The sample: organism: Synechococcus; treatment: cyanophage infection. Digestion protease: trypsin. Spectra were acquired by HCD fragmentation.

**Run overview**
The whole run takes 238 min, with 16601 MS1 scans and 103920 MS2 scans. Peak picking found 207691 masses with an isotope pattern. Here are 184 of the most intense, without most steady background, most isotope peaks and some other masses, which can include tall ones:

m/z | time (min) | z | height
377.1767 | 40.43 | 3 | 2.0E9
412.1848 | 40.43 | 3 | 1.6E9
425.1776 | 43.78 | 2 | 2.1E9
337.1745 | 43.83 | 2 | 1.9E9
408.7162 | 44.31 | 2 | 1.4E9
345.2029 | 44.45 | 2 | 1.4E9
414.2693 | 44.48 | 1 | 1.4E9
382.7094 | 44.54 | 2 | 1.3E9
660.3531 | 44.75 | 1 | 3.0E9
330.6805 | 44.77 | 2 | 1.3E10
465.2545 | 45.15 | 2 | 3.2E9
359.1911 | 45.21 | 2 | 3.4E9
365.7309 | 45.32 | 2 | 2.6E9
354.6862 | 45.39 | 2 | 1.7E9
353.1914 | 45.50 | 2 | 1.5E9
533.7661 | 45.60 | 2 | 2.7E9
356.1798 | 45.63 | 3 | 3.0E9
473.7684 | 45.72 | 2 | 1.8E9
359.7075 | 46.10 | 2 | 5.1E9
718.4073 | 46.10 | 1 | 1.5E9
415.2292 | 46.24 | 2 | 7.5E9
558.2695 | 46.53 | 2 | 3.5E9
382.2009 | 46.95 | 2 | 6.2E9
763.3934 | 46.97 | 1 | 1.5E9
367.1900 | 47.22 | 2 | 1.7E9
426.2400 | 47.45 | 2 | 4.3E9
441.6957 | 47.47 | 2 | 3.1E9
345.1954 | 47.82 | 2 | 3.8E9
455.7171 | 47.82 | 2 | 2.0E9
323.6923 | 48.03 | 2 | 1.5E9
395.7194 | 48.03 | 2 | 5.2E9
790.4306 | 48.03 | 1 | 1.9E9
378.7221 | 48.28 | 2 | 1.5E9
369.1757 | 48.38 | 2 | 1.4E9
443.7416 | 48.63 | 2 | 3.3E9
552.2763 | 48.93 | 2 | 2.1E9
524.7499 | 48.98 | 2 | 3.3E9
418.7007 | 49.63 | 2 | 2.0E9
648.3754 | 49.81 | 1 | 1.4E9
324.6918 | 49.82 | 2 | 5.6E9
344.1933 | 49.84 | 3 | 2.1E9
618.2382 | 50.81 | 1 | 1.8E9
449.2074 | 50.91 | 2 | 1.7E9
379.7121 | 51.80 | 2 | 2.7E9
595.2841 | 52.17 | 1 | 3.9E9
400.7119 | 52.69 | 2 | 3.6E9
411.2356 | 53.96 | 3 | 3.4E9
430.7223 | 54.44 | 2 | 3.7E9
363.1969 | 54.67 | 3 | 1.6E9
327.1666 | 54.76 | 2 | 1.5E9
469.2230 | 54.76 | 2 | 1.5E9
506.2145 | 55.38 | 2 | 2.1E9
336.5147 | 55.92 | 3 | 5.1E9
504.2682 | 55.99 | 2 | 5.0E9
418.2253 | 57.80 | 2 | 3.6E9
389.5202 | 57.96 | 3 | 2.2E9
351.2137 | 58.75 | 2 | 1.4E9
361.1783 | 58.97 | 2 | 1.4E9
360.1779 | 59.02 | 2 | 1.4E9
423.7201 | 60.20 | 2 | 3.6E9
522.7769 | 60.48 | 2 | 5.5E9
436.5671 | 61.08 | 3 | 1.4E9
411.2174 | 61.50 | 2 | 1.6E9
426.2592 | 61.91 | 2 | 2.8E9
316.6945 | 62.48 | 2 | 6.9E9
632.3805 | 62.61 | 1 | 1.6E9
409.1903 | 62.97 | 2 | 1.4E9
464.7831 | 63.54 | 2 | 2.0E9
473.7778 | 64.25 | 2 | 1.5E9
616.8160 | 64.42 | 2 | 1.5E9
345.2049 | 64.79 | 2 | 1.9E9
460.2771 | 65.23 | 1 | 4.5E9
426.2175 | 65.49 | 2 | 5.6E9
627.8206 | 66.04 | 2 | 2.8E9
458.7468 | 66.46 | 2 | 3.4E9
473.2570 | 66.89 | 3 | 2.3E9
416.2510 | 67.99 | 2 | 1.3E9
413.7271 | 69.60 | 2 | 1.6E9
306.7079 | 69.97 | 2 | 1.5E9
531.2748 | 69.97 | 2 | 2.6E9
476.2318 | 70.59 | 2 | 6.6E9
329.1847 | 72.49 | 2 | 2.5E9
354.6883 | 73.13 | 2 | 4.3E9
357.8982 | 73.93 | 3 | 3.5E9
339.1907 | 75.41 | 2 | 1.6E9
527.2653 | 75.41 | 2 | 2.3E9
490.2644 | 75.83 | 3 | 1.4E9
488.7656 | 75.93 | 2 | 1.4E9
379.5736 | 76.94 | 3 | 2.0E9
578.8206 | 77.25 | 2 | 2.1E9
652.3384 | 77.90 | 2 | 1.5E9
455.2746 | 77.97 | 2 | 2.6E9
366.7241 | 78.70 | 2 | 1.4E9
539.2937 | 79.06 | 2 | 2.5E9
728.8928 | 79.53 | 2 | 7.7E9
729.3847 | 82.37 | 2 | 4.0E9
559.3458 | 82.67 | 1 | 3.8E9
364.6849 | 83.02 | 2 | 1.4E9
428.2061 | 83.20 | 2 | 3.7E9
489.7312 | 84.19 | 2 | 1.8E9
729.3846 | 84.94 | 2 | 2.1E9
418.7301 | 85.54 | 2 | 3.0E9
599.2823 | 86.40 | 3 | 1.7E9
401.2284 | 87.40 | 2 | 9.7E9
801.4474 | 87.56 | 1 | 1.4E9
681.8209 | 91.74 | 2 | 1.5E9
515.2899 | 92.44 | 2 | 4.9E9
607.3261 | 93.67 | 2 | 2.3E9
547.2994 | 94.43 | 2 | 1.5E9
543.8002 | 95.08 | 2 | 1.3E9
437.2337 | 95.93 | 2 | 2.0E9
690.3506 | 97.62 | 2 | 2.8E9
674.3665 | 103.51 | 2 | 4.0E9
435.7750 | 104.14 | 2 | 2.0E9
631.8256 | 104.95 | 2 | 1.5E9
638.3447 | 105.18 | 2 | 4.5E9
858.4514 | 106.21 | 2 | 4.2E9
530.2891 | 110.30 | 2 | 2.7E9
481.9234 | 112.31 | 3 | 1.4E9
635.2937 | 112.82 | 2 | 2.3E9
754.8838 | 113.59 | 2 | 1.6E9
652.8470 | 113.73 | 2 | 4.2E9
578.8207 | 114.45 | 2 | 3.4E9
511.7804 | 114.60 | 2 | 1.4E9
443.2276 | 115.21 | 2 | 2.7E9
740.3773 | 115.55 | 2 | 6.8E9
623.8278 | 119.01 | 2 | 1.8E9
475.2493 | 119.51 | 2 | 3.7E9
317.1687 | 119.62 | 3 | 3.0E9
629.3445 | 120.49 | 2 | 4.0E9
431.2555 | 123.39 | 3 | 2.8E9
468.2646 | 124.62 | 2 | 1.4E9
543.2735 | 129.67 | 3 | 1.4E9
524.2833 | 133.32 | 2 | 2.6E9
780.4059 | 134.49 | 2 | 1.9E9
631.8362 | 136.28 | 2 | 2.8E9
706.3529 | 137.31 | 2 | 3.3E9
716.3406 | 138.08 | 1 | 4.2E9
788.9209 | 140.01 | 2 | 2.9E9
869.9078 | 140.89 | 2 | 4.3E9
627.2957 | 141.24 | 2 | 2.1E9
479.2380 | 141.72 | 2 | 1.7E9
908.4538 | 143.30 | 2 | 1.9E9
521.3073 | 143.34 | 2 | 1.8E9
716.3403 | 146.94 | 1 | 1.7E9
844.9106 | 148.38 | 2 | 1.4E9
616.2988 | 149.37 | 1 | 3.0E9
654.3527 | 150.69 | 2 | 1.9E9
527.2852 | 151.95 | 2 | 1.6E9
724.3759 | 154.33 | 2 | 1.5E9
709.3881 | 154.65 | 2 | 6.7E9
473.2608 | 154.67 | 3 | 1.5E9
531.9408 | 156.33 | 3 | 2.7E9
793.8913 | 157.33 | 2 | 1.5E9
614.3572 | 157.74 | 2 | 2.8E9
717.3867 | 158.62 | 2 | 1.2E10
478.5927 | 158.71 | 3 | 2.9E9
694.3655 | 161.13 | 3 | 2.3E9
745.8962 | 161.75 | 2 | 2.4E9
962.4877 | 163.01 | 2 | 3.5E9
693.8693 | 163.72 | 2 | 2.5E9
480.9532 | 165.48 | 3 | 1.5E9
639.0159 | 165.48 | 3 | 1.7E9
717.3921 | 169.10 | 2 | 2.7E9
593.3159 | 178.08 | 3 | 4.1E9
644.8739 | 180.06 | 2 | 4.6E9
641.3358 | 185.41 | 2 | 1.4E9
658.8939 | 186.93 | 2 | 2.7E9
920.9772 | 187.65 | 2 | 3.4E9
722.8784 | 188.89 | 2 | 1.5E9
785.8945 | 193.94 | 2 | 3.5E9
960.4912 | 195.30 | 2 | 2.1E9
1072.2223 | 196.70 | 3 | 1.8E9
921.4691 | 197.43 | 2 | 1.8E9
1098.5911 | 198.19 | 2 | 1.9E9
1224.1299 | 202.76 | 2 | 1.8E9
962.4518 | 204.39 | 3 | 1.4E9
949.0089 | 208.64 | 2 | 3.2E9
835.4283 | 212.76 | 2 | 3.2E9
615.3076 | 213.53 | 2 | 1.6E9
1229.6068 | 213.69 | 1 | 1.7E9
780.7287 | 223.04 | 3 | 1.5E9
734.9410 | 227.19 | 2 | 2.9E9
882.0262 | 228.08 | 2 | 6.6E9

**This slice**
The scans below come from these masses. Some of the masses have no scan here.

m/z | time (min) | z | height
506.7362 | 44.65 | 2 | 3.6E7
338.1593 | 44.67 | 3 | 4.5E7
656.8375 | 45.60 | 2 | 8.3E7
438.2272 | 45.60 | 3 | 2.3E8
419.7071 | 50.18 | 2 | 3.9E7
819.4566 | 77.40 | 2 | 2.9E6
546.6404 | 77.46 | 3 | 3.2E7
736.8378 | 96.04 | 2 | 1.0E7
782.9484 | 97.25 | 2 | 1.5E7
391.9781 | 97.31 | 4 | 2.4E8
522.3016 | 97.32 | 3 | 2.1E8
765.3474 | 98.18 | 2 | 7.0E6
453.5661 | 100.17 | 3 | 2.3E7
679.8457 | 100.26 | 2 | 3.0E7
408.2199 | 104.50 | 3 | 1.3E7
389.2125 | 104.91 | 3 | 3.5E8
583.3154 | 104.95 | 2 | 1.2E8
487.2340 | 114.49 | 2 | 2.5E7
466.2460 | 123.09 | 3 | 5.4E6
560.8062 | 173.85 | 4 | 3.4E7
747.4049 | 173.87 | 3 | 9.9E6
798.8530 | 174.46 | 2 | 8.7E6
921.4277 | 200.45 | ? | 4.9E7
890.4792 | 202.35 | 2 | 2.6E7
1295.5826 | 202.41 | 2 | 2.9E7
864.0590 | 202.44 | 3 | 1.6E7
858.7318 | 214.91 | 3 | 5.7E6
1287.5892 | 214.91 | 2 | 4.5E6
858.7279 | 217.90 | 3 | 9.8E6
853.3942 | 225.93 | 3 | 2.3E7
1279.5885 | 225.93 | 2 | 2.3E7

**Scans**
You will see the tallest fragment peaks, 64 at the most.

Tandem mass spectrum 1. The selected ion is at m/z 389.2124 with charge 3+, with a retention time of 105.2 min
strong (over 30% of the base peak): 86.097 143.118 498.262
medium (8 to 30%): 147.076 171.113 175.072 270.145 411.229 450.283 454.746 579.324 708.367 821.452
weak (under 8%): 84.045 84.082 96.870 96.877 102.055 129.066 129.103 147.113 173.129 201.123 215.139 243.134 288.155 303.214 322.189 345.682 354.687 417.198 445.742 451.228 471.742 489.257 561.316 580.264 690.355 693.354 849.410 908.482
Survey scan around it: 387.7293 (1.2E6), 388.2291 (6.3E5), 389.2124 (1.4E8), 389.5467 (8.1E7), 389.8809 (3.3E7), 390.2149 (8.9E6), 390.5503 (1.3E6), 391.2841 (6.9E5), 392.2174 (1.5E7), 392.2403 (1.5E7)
Suggested sequence: GISSLEEFRK
How sure: confident
Fragment ions: 84.045 = immonium E-H2O, 84.082 = immonium K-NH3, 86.097 = immonium L/I, 102.055 = immonium E, 129.103 = y1-H2O, 143.118 = a2, 147.076 = SS-CO internal, 147.113 = y1, 171.113 = b2, 173.129 = IS-CO internal, 175.072 = SS internal, 201.123 = IS internal, 215.139 = LE-CO internal, 243.134 = LE internal, 270.145 = ISS-H2O internal, 288.155 = ISS internal, 303.214 = y2, 345.682 = y5-H2O(2+), 354.687 = y5(2+), 411.229 = y6(2+), 417.198 = SSLE internal, 445.742 = y7-H2O(2+), 450.283 = y3, 454.746 = y7(2+), 489.257 = y8-H2O(2+), 498.262 = y8(2+), 561.316 = y4-H2O, 579.324 = y4, 690.355 = y5-H2O, 708.367 = y5, 821.452 = y6, 908.482 = y7

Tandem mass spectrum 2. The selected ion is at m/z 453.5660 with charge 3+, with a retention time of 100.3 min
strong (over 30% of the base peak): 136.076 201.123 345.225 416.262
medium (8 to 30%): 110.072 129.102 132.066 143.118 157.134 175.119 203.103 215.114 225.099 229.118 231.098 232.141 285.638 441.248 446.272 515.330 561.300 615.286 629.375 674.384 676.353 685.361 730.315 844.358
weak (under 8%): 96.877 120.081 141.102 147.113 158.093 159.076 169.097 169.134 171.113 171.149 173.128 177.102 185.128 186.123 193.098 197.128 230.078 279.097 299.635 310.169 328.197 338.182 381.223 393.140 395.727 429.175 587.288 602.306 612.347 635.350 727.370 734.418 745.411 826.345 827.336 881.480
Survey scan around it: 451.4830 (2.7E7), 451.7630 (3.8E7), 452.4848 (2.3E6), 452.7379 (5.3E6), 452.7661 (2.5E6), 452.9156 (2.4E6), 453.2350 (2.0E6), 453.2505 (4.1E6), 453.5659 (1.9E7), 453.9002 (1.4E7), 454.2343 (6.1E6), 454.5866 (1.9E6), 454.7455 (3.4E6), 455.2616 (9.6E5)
Suggested sequence: HSLNYDNVALGR
How sure: confident
Fragment ions: 110.072 = immonium H, 136.076 = immonium Y, 143.118 = VA-CO internal, 157.134 = AL-CO internal, 158.093 = y1-NH3, 171.113 = VA internal, 173.128 = SL-CO internal, 175.119 = y1, 185.128 = AL internal, 201.123 = SL internal, 215.114 = y2-NH3, 225.099 = b2, 230.078 = DN internal, 232.141 = y2, 279.097 = YD internal, 299.635 = b5-NH3(2+), 328.197 = y3-NH3, 338.182 = b3, 345.225 = y3, 393.140 = NYD internal, 416.262 = y4, 515.330 = y5, 602.306 = y11-H2O(2+), 612.347 = y6-NH3, 615.286 = b5, 629.375 = y6, 727.370 = y7-NH3, 730.315 = b6, 826.345 = b7-H2O, 827.336 = b7-NH3, 844.358 = b7

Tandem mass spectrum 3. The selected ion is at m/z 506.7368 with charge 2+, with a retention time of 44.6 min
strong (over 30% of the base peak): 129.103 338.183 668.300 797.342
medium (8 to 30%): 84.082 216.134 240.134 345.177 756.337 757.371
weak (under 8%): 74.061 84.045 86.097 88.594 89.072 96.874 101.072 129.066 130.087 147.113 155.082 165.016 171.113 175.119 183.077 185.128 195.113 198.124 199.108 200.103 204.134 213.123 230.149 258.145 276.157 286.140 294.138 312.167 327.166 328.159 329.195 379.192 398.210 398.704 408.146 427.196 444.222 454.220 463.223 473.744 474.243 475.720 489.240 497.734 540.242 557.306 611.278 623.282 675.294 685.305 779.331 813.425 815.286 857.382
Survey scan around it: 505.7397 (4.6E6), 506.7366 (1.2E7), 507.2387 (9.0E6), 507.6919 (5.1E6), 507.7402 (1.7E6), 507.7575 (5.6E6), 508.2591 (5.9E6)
Suggested sequence: SKEGASDYR
How sure: confident
Fragment ions: 84.045 = immonium E-H2O, 84.082 = immonium K-NH3, 101.072 = GA-CO internal, 129.066 = GA internal, 175.119 = y1, 198.124 = b2-H2O, 199.108 = b2-NH3, 216.134 = b2, 230.149 = KE-CO internal, 240.134 = KE-H2O internal, 258.145 = KE internal, 327.166 = b3-H2O, 338.183 = y2, 345.177 = b3, 454.220 = y8-H2O(2+), 463.223 = y8(2+), 497.734 = p-H2O(2+), 540.242 = y4, 611.278 = y5, 668.300 = y6, 675.294 = b7, 779.331 = y7-H2O, 797.342 = y7

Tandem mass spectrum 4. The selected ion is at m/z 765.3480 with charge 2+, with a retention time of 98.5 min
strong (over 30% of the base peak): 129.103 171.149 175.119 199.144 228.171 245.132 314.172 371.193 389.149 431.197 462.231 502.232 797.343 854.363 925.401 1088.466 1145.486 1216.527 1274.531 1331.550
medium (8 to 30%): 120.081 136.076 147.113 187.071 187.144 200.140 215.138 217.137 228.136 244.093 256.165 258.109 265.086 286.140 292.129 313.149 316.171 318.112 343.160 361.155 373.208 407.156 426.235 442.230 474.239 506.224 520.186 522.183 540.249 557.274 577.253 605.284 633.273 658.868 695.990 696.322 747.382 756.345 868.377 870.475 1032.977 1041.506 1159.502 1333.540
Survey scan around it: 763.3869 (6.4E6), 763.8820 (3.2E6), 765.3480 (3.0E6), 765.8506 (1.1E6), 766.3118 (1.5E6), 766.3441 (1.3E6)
Suggested sequence: VVDAGYAGYD(cam)SAER
How sure: tentative
Fragment ions: 136.076 = immonium Y, 171.149 = a2, 175.119 = y1, 187.071 = DA internal, 199.144 = b2, 244.093 = DAG internal, 286.140 = VDA internal, 292.129 = AGY internal, 314.172 = b3, 343.160 = VDAG internal, 407.156 = DAGY internal, 442.230 = b5, 462.231 = y4, 756.345 = p-H2O(2+), 797.343 = y6, 854.363 = y7, 925.401 = y8, 1088.466 = y9, 1145.486 = y10, 1216.527 = y11, 1331.550 = y12

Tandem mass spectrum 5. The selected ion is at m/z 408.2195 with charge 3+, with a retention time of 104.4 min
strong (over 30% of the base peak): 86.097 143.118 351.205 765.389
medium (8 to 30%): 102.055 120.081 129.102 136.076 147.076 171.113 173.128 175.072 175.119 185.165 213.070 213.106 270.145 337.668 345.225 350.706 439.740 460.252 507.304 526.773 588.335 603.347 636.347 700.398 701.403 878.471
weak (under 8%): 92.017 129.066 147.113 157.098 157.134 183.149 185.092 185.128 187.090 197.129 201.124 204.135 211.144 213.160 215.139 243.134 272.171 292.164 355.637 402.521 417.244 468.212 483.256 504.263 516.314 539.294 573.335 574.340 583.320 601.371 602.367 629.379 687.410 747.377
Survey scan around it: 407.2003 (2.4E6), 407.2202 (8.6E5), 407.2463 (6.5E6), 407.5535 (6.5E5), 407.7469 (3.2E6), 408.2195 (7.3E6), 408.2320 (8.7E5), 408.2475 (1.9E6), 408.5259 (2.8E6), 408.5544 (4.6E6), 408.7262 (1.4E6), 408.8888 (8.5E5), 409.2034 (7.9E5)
Suggested sequence: GISSLEEFRK(cam)
How sure: tentative
Competing matches: GISSLEE(cam)FRK (doubtful)
Localization is not certain.
Fragment ions for the first candidate: 86.097 = immonium L/I, 102.055 = immonium E, 120.081 = immonium F, 143.118 = a2, 147.076 = SS-CO internal, 171.113 = b2, 173.128 = IS-CO internal, 175.072 = SS internal, 201.124 = IS internal, 204.135 = y1, 215.139 = LE-CO internal, 243.134 = LE internal, 439.740 = y6(2+), 483.256 = y7(2+), 507.304 = y3, 526.773 = y8(2+), 583.320 = y9(2+), 636.347 = y4, 747.377 = y5-H2O, 765.389 = y5, 878.471 = y6

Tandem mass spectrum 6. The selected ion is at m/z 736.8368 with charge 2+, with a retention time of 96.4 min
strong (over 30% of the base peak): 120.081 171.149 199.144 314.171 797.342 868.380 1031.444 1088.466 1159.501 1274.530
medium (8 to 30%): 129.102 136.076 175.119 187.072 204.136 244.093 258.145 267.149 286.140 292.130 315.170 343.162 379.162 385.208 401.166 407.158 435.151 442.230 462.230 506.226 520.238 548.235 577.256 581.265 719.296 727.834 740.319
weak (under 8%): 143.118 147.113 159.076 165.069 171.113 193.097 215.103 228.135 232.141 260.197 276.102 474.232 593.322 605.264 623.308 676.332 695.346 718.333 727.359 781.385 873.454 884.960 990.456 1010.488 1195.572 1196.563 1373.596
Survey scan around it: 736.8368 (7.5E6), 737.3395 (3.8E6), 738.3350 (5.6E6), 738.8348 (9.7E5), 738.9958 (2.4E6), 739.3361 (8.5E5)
Suggested sequence: VVDAGYAGYDSAER
How sure: confident
Fragment ions: 136.076 = immonium Y, 159.076 = SA internal, 171.149 = a2, 175.119 = y1, 187.072 = DA internal, 199.144 = b2, 215.103 = VD internal, 244.093 = DAG internal, 286.140 = VDA internal, 292.130 = AGY internal, 314.171 = b3, 343.162 = VDAG internal, 385.208 = b4, 407.158 = DAGY internal, 442.230 = b5, 462.230 = y4, 577.256 = y5, 676.332 = b7, 727.834 = p-H2O(2+), 740.319 = y6, 797.342 = y7, 868.380 = y8, 1031.444 = y9, 1088.466 = y10, 1159.501 = y11, 1274.530 = y12, 1373.596 = y13

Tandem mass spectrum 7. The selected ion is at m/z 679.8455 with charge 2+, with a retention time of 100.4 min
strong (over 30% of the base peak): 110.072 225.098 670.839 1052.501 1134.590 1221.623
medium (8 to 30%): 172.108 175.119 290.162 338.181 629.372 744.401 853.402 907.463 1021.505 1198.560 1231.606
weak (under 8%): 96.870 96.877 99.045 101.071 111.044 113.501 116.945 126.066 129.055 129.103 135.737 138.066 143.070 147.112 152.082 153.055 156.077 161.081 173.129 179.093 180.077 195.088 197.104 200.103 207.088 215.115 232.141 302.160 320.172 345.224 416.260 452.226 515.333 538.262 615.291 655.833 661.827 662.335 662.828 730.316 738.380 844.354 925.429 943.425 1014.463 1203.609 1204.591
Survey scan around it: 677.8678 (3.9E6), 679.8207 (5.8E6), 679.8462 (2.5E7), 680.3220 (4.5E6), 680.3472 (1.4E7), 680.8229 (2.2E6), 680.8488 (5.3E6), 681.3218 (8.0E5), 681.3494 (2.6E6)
Same neutral mass as scan 2, at another charge and at about the same time. Shared peaks include scan 2's b6, b7, y1, y2, y3, y4, y5 and y6.
Suggested sequence: HSLNYDNVALGR
How sure: confident
Fragment ions: 110.072 = immonium H, 175.119 = y1, 197.104 = a2, 207.088 = b2-H2O, 215.115 = y2-NH3, 225.098 = b2, 232.141 = y2, 320.172 = b3-H2O, 338.181 = b3, 345.224 = y3, 416.260 = y4, 452.226 = b4, 515.333 = y5, 615.291 = b5, 629.372 = y6, 670.839 = p-H2O(2+), 730.316 = b6, 744.401 = y7, 844.354 = b7, 907.463 = y8, 943.425 = b8, 1014.463 = b9, 1021.505 = y9, 1134.590 = y10, 1203.609 = y11-H2O, 1204.591 = y11-NH3, 1221.623 = y11

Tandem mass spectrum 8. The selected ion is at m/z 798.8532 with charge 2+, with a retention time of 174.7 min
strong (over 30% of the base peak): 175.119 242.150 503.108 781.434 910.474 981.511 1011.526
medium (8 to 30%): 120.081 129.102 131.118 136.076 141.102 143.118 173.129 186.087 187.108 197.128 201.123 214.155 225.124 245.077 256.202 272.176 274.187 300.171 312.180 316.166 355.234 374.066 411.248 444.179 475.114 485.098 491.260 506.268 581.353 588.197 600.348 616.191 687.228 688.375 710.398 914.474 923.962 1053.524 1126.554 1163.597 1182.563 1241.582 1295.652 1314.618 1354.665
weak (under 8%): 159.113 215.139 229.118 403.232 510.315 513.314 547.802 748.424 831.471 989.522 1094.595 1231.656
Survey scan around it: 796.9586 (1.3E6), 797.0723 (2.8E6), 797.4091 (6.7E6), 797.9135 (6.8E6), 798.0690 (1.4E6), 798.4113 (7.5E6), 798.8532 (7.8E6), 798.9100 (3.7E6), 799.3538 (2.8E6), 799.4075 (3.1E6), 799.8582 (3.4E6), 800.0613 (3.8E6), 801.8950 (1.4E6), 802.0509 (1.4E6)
Suggested sequence: C(pyrocam)DDEIAEAEAVVHR
How sure: leaning
Fragment ions: 175.119 = y1, 312.180 = y2, 374.066 = b3, 411.248 = y3, 475.114 = a4, 485.098 = b4-H2O, 491.260 = y9(2+), 503.108 = b4, 510.315 = y4, 547.802 = y10(2+), 581.353 = y5, 588.197 = a5, 616.191 = b5, 687.228 = b6, 710.398 = y6, 781.434 = y7, 910.474 = y8, 981.511 = y9, 1094.595 = y10

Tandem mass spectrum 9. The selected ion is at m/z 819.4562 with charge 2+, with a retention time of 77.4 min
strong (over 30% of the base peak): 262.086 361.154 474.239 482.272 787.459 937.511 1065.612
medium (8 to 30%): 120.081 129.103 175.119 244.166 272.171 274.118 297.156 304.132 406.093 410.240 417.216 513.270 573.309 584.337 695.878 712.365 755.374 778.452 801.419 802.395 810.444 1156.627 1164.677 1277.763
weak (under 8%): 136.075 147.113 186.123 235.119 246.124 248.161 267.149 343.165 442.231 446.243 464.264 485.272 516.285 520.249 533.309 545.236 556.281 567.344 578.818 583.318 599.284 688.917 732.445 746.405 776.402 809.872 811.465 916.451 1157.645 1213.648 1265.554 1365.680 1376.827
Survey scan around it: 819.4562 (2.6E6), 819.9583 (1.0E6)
Suggested sequence: (cam)-GM(ox)VLVKPGSITPHTK
How sure: fairly confident
Fragment ions: 129.103 = y1-H2O, 147.113 = y1, 235.119 = PH internal, 248.161 = y2, 262.086 = b2, 297.156 = b3-CH4SO, 361.154 = b3, 410.240 = b4-CH4SO, 446.243 = a4, 464.264 = y4-H2O, 474.239 = b4, 482.272 = y4, 533.309 = y10(2+), 573.309 = b5, 578.818 = b11(2+), 583.318 = y5, 688.917 = y13(2+), 695.878 = b13(2+), 746.405 = b14(2+), 787.459 = p-CH4SO(2+), 810.444 = p-H2O(2+), 937.511 = y9, 1065.612 = y10, 1156.627 = b11, 1164.677 = y11, 1277.763 = y12, 1376.827 = y13

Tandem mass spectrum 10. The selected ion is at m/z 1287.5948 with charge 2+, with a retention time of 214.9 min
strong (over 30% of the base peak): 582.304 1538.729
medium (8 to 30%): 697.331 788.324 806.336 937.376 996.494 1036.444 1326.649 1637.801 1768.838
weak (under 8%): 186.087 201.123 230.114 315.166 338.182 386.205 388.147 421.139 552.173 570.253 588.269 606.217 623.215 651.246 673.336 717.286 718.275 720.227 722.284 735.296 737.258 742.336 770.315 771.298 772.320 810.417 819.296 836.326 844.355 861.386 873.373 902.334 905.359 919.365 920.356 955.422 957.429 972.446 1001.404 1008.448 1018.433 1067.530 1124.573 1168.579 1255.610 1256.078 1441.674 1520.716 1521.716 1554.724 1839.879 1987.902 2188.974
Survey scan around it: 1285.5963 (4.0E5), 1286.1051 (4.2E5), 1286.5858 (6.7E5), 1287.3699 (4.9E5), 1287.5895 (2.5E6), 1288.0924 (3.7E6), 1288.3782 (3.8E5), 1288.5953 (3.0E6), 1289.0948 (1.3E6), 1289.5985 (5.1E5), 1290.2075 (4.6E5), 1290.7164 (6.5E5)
Suggested sequence: SINASDM(ox)AMVPDASTAWIDPFYR
How sure: fairly confident
Fragment ions: 186.087 = NA internal, 201.123 = b2, 315.166 = b3, 338.182 = y2, 386.205 = b4, 388.147 = NASD internal, 421.139 = ASDM(ox) internal, 570.253 = b6-H2O, 582.304 = y4, 588.269 = b6, 697.331 = y5, 717.286 = b7-H2O, 718.275 = b7-NH3, 735.296 = b7, 742.336 = b8-CH4SO, 788.324 = b8-H2O, 806.336 = b8, 810.417 = y6, 873.373 = b9-CH4SO, 919.365 = b9-H2O, 920.356 = b9-NH3, 937.376 = b9, 972.446 = b10-CH4SO, 996.494 = y7, 1008.448 = a10, 1018.433 = b10-H2O, 1036.444 = b10, 1067.530 = y8, 1168.579 = y9, 1255.610 = y10, 1326.649 = y11, 1441.674 = y12, 1520.716 = y13-H2O, 1521.716 = y13-H2O M+1, 1538.729 = y13, 1637.801 = y14, 1768.838 = y15, 1839.879 = y16, 2188.974 = y19

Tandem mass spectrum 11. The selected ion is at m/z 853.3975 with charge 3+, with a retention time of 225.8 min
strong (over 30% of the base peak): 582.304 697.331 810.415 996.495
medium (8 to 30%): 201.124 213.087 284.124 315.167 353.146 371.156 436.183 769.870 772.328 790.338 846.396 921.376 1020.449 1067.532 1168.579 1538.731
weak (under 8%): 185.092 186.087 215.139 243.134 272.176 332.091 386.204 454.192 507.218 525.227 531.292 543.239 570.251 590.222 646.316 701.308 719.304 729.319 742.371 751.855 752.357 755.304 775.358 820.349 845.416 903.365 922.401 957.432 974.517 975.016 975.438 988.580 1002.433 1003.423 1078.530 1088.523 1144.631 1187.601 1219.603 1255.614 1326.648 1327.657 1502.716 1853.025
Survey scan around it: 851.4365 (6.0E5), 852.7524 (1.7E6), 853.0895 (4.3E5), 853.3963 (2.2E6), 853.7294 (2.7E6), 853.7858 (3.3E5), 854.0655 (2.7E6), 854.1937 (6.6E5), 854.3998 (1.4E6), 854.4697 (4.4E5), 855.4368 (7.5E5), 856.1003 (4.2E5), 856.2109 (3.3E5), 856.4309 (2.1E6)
Relative to scan 10, the neutral mass is about 16.00 Da lighter. The peaks in common include that scan's y5, y6, y7, y8, y9, y10, y11 and y13. Moved by the same mass: scan 10's b7 to 719.304, b8 to 790.338, b9 to 921.376, b10 to 1020.449.
Suggested sequence: SINASDMAMVPDASTAWIDPFYR
How sure: confident
Fragment ions: 185.092 = PD-CO internal, 186.087 = NA internal, 201.124 = b2, 213.087 = PD internal, 284.124 = PDA internal, 315.167 = b3, 371.156 = PDAS internal, 386.204 = b4, 543.239 = PDASTA internal, 570.251 = b6-H2O, 582.304 = y4, 697.331 = y5, 719.304 = b7, 769.870 = y13(2+), 772.328 = b8-H2O, 790.338 = b8, 810.415 = y6, 903.365 = b9-H2O, 921.376 = b9, 996.495 = y7, 1002.433 = b10-H2O, 1003.423 = b10-NH3, 1020.449 = b10, 1067.532 = y8, 1168.579 = y9, 1255.614 = y10, 1326.648 = y11, 1327.657 = y11 M+1, 1538.731 = y13

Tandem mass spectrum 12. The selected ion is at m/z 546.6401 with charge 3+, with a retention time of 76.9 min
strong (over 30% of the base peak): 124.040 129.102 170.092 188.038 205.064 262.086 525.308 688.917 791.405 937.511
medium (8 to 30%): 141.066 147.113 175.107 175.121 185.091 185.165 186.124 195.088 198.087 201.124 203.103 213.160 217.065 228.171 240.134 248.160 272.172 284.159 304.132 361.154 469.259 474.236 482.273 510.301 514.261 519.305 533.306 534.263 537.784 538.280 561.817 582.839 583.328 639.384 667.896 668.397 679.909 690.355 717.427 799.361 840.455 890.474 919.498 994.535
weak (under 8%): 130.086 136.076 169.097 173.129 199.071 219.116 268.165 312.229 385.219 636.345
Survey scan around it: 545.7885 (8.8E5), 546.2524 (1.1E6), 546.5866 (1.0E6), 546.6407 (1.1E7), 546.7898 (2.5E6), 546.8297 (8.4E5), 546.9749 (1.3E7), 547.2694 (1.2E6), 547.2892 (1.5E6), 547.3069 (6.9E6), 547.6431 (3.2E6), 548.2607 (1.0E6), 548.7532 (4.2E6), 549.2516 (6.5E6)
Same neutral mass as scan 9, at another charge and at about the same time. Shared peaks include that scan's b3, b4, y1, y2, y4, y9, y10(2+) and y13(2+).
Suggested sequence: (cam)-GM(ox)VLVKPGSITPHTK
How sure: tentative
Fragment ions: 129.102 = y1-H2O, 130.086 = y1-NH3, 147.113 = y1, 198.087 = b2-CH4SO, 248.160 = y2, 262.086 = b2, 312.229 = VLV internal, 361.154 = b3, 385.219 = y3, 469.259 = y9(2+), 474.236 = b4, 482.273 = y4, 525.308 = p-CH4SO(3+), 533.306 = y10(2+), 582.839 = y11(2+), 639.384 = y12(2+), 679.909 = y13-H2O(2+), 688.917 = y13(2+), 840.455 = y8, 919.498 = y9-H2O, 937.511 = y9

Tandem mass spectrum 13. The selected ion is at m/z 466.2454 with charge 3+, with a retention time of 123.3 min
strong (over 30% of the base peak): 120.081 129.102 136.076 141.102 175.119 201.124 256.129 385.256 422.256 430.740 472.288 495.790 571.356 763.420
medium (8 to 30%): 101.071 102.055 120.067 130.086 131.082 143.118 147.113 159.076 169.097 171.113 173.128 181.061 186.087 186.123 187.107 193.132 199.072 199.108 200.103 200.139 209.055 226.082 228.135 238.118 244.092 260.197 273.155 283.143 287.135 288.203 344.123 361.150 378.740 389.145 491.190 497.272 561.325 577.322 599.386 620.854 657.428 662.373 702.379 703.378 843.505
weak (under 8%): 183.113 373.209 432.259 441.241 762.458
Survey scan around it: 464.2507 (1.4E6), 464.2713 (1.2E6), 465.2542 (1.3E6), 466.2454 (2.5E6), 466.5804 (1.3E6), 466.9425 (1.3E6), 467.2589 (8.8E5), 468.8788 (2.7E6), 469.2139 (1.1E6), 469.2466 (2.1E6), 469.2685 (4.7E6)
Suggested sequence: ENYFSK(cam)VSPIR
How sure: fairly confident
Fragment ions: 102.055 = a1, 120.081 = immonium F, 136.076 = immonium Y, 169.097 = VS-H2O internal, 175.119 = y1, 187.107 = VS internal, 193.132 = y3(2+), 226.082 = b2-H2O, 228.135 = y4-NH3(2+), 244.092 = b2, 273.155 = SK(cam) internal, 288.203 = y2, 378.740 = y6(2+), 385.256 = y3, 389.145 = b3-H2O, 422.256 = y7(2+), 472.288 = y4, 495.790 = y8(2+), 571.356 = y5, 577.322 = y9(2+), 843.505 = y7

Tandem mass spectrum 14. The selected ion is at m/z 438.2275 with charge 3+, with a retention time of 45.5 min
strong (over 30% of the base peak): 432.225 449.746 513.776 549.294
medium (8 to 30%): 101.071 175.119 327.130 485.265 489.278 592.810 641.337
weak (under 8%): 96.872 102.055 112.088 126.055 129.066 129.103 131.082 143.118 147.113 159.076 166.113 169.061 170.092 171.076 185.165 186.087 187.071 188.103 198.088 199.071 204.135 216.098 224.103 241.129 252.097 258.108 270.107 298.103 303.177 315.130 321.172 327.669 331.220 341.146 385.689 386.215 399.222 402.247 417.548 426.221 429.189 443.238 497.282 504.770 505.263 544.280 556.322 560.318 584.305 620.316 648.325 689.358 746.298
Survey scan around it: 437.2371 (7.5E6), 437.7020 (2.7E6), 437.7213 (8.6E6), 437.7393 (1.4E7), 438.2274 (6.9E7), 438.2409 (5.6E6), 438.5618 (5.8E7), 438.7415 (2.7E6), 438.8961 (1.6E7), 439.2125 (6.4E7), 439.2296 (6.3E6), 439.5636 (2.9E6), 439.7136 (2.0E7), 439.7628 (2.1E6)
Suggested sequence: QSAGATRPTGPNR
How sure: confident
Fragment ions: 101.071 = a1, 112.088 = immonium R-NH3, 129.066 = AG internal, 131.082 = SA-CO internal, 159.076 = SA internal, 175.119 = y1, 188.103 = a2, 198.088 = b2-H2O, 199.071 = b2-NH3, 216.098 = b2, 270.107 = b3-NH3, 321.172 = y6(2+), 327.130 = b4-NH3, 327.669 = b7-H2O(2+), 386.215 = y3, 399.222 = y7(2+), 432.225 = p-H2O(3+), 443.238 = y4, 449.746 = y8(2+), 485.265 = y9(2+), 504.770 = y10-H2O(2+), 505.263 = y10-NH3(2+), 513.776 = y10(2+), 544.280 = y5, 549.294 = y11(2+), 592.810 = y12(2+), 641.337 = y6

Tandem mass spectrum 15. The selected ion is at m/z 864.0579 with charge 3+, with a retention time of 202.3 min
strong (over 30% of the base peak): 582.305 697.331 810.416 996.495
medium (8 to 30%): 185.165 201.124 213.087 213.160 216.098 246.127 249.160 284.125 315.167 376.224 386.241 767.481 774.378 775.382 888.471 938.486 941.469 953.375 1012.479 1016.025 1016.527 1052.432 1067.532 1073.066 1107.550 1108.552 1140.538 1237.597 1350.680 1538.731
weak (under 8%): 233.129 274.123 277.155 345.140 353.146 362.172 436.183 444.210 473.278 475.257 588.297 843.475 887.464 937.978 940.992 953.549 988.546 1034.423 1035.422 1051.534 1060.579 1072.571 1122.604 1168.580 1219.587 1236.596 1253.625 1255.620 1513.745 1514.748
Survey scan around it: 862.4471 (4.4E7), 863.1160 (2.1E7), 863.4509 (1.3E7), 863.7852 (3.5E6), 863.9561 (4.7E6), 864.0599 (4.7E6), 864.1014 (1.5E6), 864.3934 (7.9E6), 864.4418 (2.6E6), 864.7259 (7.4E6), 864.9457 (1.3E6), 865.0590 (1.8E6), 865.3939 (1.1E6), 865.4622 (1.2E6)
Relative to scan 10, this peptide measures about 15.98 Da heavier. Shared peaks include scan 10's y4, y5, y6, y7, y8, y9, y10 and y13. Moved by the same mass: scan 10's b10 to 1052.432.
Suggested sequence: SINASDM(ox)AM(ox)VPDASTAWIDPFYR
How sure: confident
Fragment ions: 201.124 = b2, 213.087 = PD internal, 284.125 = PDA internal, 315.167 = b3, 582.305 = y4, 697.331 = y5, 810.416 = y6, 953.375 = b9, 996.495 = y7, 1034.423 = b10-H2O, 1035.422 = b10-NH3, 1052.432 = b10, 1067.532 = y8, 1168.580 = y9, 1237.597 = y10-H2O, 1255.620 = y10, 1538.731 = y13

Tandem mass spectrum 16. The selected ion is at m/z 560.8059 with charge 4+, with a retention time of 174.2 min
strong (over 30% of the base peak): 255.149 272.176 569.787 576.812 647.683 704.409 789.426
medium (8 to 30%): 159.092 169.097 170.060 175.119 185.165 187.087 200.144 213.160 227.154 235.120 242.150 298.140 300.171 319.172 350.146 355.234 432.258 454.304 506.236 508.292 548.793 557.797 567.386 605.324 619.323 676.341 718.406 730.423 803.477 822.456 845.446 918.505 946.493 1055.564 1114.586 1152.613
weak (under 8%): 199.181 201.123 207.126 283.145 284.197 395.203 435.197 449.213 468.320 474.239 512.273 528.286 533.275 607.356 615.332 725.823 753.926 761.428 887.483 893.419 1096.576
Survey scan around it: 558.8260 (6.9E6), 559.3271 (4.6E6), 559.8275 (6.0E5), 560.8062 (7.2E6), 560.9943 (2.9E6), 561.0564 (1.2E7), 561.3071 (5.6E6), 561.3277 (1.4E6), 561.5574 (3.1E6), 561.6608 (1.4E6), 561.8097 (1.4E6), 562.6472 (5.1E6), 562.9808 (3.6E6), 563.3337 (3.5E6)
Suggested sequence: WIPAEHAIGIPHDVPVLGYR
How sure: confident
Fragment ions: 159.092 = immonium W, 169.097 = PA internal, 175.119 = y1, 185.165 = VL-CO internal, 207.126 = PH-CO internal, 213.160 = VL internal, 235.120 = PH internal, 242.150 = AIG internal, 272.176 = a2, 284.197 = IGI internal, 298.140 = PAE internal, 300.171 = b2, 350.146 = PHD internal, 355.234 = AIGI internal, 395.203 = y3, 435.197 = PAEH internal, 449.213 = PHDV internal, 506.236 = PAEHA internal, 508.292 = y4, 528.286 = y9(2+), 576.812 = y10(2+), 607.356 = y5, 615.332 = y17(3+), 619.323 = PAEHAI internal, 647.683 = y18(3+), 704.409 = y6, 718.406 = y13(2+), 753.926 = y14(2+), 803.477 = y7, 822.456 = y15(2+), 918.505 = y8, 1055.564 = y9, 1152.613 = y10

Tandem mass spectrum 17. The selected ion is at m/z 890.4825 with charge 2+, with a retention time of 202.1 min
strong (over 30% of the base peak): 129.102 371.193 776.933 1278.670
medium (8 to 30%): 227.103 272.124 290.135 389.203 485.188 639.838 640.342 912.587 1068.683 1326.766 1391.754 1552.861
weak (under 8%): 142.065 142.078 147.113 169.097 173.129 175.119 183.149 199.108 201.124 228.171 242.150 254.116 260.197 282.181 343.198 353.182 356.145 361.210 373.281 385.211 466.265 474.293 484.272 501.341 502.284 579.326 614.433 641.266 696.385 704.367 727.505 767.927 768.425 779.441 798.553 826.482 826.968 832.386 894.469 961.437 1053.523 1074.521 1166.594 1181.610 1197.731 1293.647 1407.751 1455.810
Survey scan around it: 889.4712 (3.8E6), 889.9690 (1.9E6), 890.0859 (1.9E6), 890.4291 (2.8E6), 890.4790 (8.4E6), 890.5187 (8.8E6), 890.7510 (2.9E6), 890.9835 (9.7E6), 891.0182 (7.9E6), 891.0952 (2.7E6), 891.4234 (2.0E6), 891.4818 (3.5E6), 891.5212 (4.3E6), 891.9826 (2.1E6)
Suggested sequence: STTVIPSSLDTVFASVR
How sure: confident
Fragment ions: 173.129 = TV-CO internal, 175.119 = y1, 201.124 = TV internal, 272.124 = b3-H2O, 290.135 = b3, 361.210 = a4, 371.193 = b4-H2O, 385.211 = IPSS internal, 389.203 = b4, 474.293 = a5, 484.272 = b5-H2O, 502.284 = b5, 579.326 = y5, 639.838 = y12(2+), 640.342 = y12(2+) M+1, 696.385 = y13(2+), 779.441 = y7, 894.469 = y8, 1181.610 = y11, 1278.670 = y12, 1391.754 = y13
Probable second peptide in the scan: KVPEEEGVNALIQLIK, 2+, precursor 890.52. Ions: 147.113 = y1, 228.171 = b2, 260.197 = y2, 373.281 = y3, 501.341 = y4, 727.505 = y6, 912.587 = y8, 1053.523 = b10, 1068.683 = y10, 1326.766 = y12, 1407.751 = b13, 1455.810 = y13, 1552.861 = y14

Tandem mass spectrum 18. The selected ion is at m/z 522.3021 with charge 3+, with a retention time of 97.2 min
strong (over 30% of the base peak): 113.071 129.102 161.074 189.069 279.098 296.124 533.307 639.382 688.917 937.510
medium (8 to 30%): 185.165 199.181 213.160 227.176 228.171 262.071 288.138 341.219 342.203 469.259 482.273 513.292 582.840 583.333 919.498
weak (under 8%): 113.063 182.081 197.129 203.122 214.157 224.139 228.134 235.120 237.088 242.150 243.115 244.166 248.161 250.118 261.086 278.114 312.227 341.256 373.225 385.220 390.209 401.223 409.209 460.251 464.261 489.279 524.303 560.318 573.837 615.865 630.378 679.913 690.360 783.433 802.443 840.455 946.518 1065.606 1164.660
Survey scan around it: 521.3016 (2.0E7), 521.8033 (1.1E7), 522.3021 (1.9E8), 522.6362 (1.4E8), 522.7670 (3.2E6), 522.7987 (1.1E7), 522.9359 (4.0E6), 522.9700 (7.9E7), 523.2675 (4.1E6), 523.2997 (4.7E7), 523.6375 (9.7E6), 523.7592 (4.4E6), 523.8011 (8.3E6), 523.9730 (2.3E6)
Compared with scan 9, the neutral mass is about 73.01 Da lighter. The peaks in common include scan 9's y2, y4, y9, y10, y10(2+) and y13(2+). Moved by the same mass: that scan's b2 to 189.069, b3 to 288.138, b4 to 401.223.
Suggested sequence: GMVLVKPGSITPHTK
How sure: confident
Fragment ions: 129.102 = y1-H2O, 161.074 = a2, 185.165 = VL-CO internal, 189.069 = b2, 213.160 = VL internal, 228.171 = VK internal, 235.120 = PH internal, 248.161 = y2, 288.138 = b3, 312.227 = VLV internal, 341.256 = LVK internal, 373.225 = a4, 385.220 = y3, 401.223 = b4, 460.251 = y9-H2O(2+), 464.261 = y4-H2O, 469.259 = y9(2+), 482.273 = y4, 524.303 = y10-H2O(2+), 533.307 = y10(2+), 573.837 = y11-H2O(2+), 582.840 = y11(2+), 630.378 = y12-H2O(2+), 639.382 = y12(2+), 679.913 = y13-H2O(2+), 688.917 = y13(2+), 783.433 = y7, 840.455 = y8, 919.498 = y9-H2O, 937.510 = y9, 1065.606 = y10

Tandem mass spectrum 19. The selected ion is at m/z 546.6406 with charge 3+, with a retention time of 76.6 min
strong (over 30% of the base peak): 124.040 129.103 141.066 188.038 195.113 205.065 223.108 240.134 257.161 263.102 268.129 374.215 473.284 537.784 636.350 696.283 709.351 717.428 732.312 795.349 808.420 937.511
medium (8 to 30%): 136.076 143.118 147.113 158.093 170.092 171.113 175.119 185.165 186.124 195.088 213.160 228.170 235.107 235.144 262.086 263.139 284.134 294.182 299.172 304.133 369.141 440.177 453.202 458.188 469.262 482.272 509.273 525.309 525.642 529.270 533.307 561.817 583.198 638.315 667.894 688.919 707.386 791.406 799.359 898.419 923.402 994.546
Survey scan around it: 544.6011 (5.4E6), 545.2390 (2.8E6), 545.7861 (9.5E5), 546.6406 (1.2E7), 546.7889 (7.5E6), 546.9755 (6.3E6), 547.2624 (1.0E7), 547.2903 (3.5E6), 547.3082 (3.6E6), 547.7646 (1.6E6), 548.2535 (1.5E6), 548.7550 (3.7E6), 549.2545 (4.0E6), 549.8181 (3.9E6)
Suggested sequence: GM(ox)VLVK(cam)PGSITPHTK
How sure: tentative
Fragment ions: 129.103 = y1-H2O, 141.066 = b2-CH4SO, 147.113 = y1, 205.065 = b2, 240.134 = b3-CH4SO, 304.133 = b3, 469.262 = y9(2+), 482.272 = y4, 525.309 = p-CH4SO(3+), 525.642 = p-CH4SO(3+) M+1, 561.817 = y10(2+), 667.894 = y12(2+), 717.428 = y13(2+), 937.511 = y9

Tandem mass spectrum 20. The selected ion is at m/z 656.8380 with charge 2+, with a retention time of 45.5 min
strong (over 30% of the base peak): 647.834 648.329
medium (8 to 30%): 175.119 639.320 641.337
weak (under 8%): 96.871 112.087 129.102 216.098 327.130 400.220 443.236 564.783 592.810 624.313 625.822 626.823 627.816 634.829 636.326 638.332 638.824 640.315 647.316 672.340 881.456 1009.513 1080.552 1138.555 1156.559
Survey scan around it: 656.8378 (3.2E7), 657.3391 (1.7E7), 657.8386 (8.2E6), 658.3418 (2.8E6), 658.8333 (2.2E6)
Same neutral mass as scan 14, in a different charge state and at about the same time. Recurring here: scan 14's b2, y1, y4, y6 and y12(2+).
Suggested sequence: QSAGATRPTGPNR
How sure: fairly confident
Fragment ions: 112.087 = immonium R-NH3, 175.119 = y1, 216.098 = b2, 327.130 = b4-NH3, 443.236 = y4, 592.810 = y12(2+), 624.313 = y6-NH3, 641.337 = y6, 647.834 = p-H2O(2+), 648.329 = p-NH3(2+), 672.340 = b7, 881.456 = y8-NH3, 1009.513 = y10-NH3, 1080.552 = y11-NH3, 1138.555 = b12

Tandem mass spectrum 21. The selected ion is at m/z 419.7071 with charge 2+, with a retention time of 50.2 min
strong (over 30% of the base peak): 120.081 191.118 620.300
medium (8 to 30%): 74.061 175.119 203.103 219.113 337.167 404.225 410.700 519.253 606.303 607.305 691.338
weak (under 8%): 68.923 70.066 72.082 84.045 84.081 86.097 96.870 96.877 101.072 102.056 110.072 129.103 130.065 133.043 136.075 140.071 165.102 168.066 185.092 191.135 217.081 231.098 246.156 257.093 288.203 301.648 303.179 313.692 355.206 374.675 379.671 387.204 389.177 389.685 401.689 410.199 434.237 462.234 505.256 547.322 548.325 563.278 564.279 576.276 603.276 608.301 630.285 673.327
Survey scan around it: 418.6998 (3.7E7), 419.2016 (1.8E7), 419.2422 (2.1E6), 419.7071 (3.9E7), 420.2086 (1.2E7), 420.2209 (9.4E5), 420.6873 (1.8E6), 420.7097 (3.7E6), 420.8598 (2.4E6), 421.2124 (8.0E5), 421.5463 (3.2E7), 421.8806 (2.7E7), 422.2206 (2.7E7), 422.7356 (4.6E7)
Suggested sequence: no peptide assigned

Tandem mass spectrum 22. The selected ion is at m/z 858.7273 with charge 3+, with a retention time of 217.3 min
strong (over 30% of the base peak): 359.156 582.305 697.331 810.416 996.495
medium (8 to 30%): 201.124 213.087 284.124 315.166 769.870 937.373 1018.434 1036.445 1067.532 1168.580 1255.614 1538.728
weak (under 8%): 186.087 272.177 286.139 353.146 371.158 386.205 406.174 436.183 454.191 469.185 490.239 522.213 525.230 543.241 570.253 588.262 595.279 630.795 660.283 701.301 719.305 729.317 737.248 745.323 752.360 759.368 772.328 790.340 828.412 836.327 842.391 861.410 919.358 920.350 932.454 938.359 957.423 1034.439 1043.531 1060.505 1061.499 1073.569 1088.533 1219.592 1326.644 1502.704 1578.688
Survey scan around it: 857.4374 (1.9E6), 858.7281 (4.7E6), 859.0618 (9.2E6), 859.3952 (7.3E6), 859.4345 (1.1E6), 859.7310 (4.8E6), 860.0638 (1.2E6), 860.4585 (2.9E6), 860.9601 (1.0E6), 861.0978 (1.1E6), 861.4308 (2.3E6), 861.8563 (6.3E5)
Same neutral mass as scan 10, in a different charge state, but 2 min later. A modification may sit on another residue here, which would move the fragments between the two sites. The peaks in common include that scan's y5, y6, y7, y8, y9, y10, y11 and y13.
Suggested sequence: SINASDMAM(ox)VPDASTAWIDPFYR
How sure: confident
Fragment ions: 186.087 = NA internal, 201.124 = b2, 213.087 = PD internal, 284.124 = PDA internal, 315.166 = b3, 371.158 = PDAS internal, 386.205 = b4, 490.239 = y7-NH3(2+), 543.241 = PDASTA internal, 570.253 = b6-H2O, 582.305 = y4, 588.262 = b6, 697.331 = y5, 719.305 = b7, 769.870 = y13(2+), 772.328 = b8-H2O, 790.340 = b8, 810.416 = y6, 919.358 = b9-H2O, 920.350 = b9-NH3, 937.373 = b9, 996.495 = y7, 1018.434 = b10-H2O, 1036.445 = b10, 1067.532 = y8, 1168.580 = y9, 1255.614 = y10, 1326.644 = y11, 1538.728 = y13, 1578.688 = b16

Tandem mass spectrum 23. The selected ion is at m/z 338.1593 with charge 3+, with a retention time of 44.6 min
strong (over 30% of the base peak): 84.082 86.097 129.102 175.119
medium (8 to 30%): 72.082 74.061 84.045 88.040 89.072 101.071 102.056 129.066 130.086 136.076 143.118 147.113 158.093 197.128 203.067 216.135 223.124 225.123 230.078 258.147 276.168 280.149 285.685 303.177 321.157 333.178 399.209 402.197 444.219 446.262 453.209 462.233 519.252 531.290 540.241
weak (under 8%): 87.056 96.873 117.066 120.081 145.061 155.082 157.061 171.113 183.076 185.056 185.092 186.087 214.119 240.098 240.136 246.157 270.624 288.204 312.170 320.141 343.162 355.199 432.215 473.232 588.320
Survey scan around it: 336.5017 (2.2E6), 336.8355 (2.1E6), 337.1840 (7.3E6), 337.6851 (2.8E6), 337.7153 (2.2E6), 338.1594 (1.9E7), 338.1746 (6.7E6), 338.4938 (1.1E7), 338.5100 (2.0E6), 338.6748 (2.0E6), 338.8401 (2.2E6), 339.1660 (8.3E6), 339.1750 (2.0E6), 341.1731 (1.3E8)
Same neutral mass as scan 3, in a different charge state and at about the same time. Shared peaks include scan 3's b2, y1 and y4.
Suggested sequence: SKEGASDYR
How sure: fairly confident
Fragment ions: 84.045 = immonium E-H2O, 84.082 = immonium K-NH3, 88.040 = immonium D, 102.056 = immonium E, 136.076 = immonium Y, 158.093 = y1-NH3, 175.119 = y1, 216.135 = b2, 270.624 = y4(2+), 321.157 = y2-NH3, 402.197 = b4, 453.209 = y3, 473.232 = b5, 540.241 = y4

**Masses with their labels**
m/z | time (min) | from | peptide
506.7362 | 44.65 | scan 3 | SKEGASDYR
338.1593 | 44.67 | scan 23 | SKEGASDYR
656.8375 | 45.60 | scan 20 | QSAGATRPTGPNR
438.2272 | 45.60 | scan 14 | QSAGATRPTGPNR
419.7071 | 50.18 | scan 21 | unassigned
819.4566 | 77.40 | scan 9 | (cam)-GM(ox)VLVKPGSITPHTK
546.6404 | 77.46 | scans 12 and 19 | (cam)-GM(ox)VLVKPGSITPHTK (uncertain)
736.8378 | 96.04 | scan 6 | VVDAGYAGYDSAER
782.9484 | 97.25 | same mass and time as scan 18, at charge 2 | GMVLVKPGSITPHTK
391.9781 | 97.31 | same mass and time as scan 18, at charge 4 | GMVLVKPGSITPHTK
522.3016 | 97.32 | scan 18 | GMVLVKPGSITPHTK
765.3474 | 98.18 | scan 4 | VVDAGYAGYD(cam)SAER (uncertain)
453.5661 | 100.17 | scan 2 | HSLNYDNVALGR
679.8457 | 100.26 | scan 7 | HSLNYDNVALGR
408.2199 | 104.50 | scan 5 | GISSLEEFRK(cam) (only a guess)
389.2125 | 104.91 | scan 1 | GISSLEEFRK
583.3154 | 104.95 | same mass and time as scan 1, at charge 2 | GISSLEEFRK
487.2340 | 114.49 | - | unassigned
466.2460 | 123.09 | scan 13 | ENYFSK(cam)VSPIR
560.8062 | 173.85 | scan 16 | WIPAEHAIGIPHDVPVLGYR
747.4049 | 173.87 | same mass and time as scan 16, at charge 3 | WIPAEHAIGIPHDVPVLGYR
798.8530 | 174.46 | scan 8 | C(pyrocam)DDEIAEAEAVVHR (uncertain)
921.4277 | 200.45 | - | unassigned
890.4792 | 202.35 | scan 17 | STTVIPSSLDTVFASVR
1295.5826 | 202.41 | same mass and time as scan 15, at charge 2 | SINASDM(ox)AM(ox)VPDASTAWIDPFYR
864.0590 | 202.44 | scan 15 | SINASDM(ox)AM(ox)VPDASTAWIDPFYR
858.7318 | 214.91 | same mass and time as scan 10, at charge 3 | SINASDM(ox)AMVPDASTAWIDPFYR
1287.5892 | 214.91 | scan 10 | SINASDM(ox)AMVPDASTAWIDPFYR
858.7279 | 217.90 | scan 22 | SINASDMAM(ox)VPDASTAWIDPFYR
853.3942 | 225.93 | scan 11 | SINASDMAMVPDASTAWIDPFYR
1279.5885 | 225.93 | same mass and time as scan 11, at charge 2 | SINASDMAMVPDASTAWIDPFYR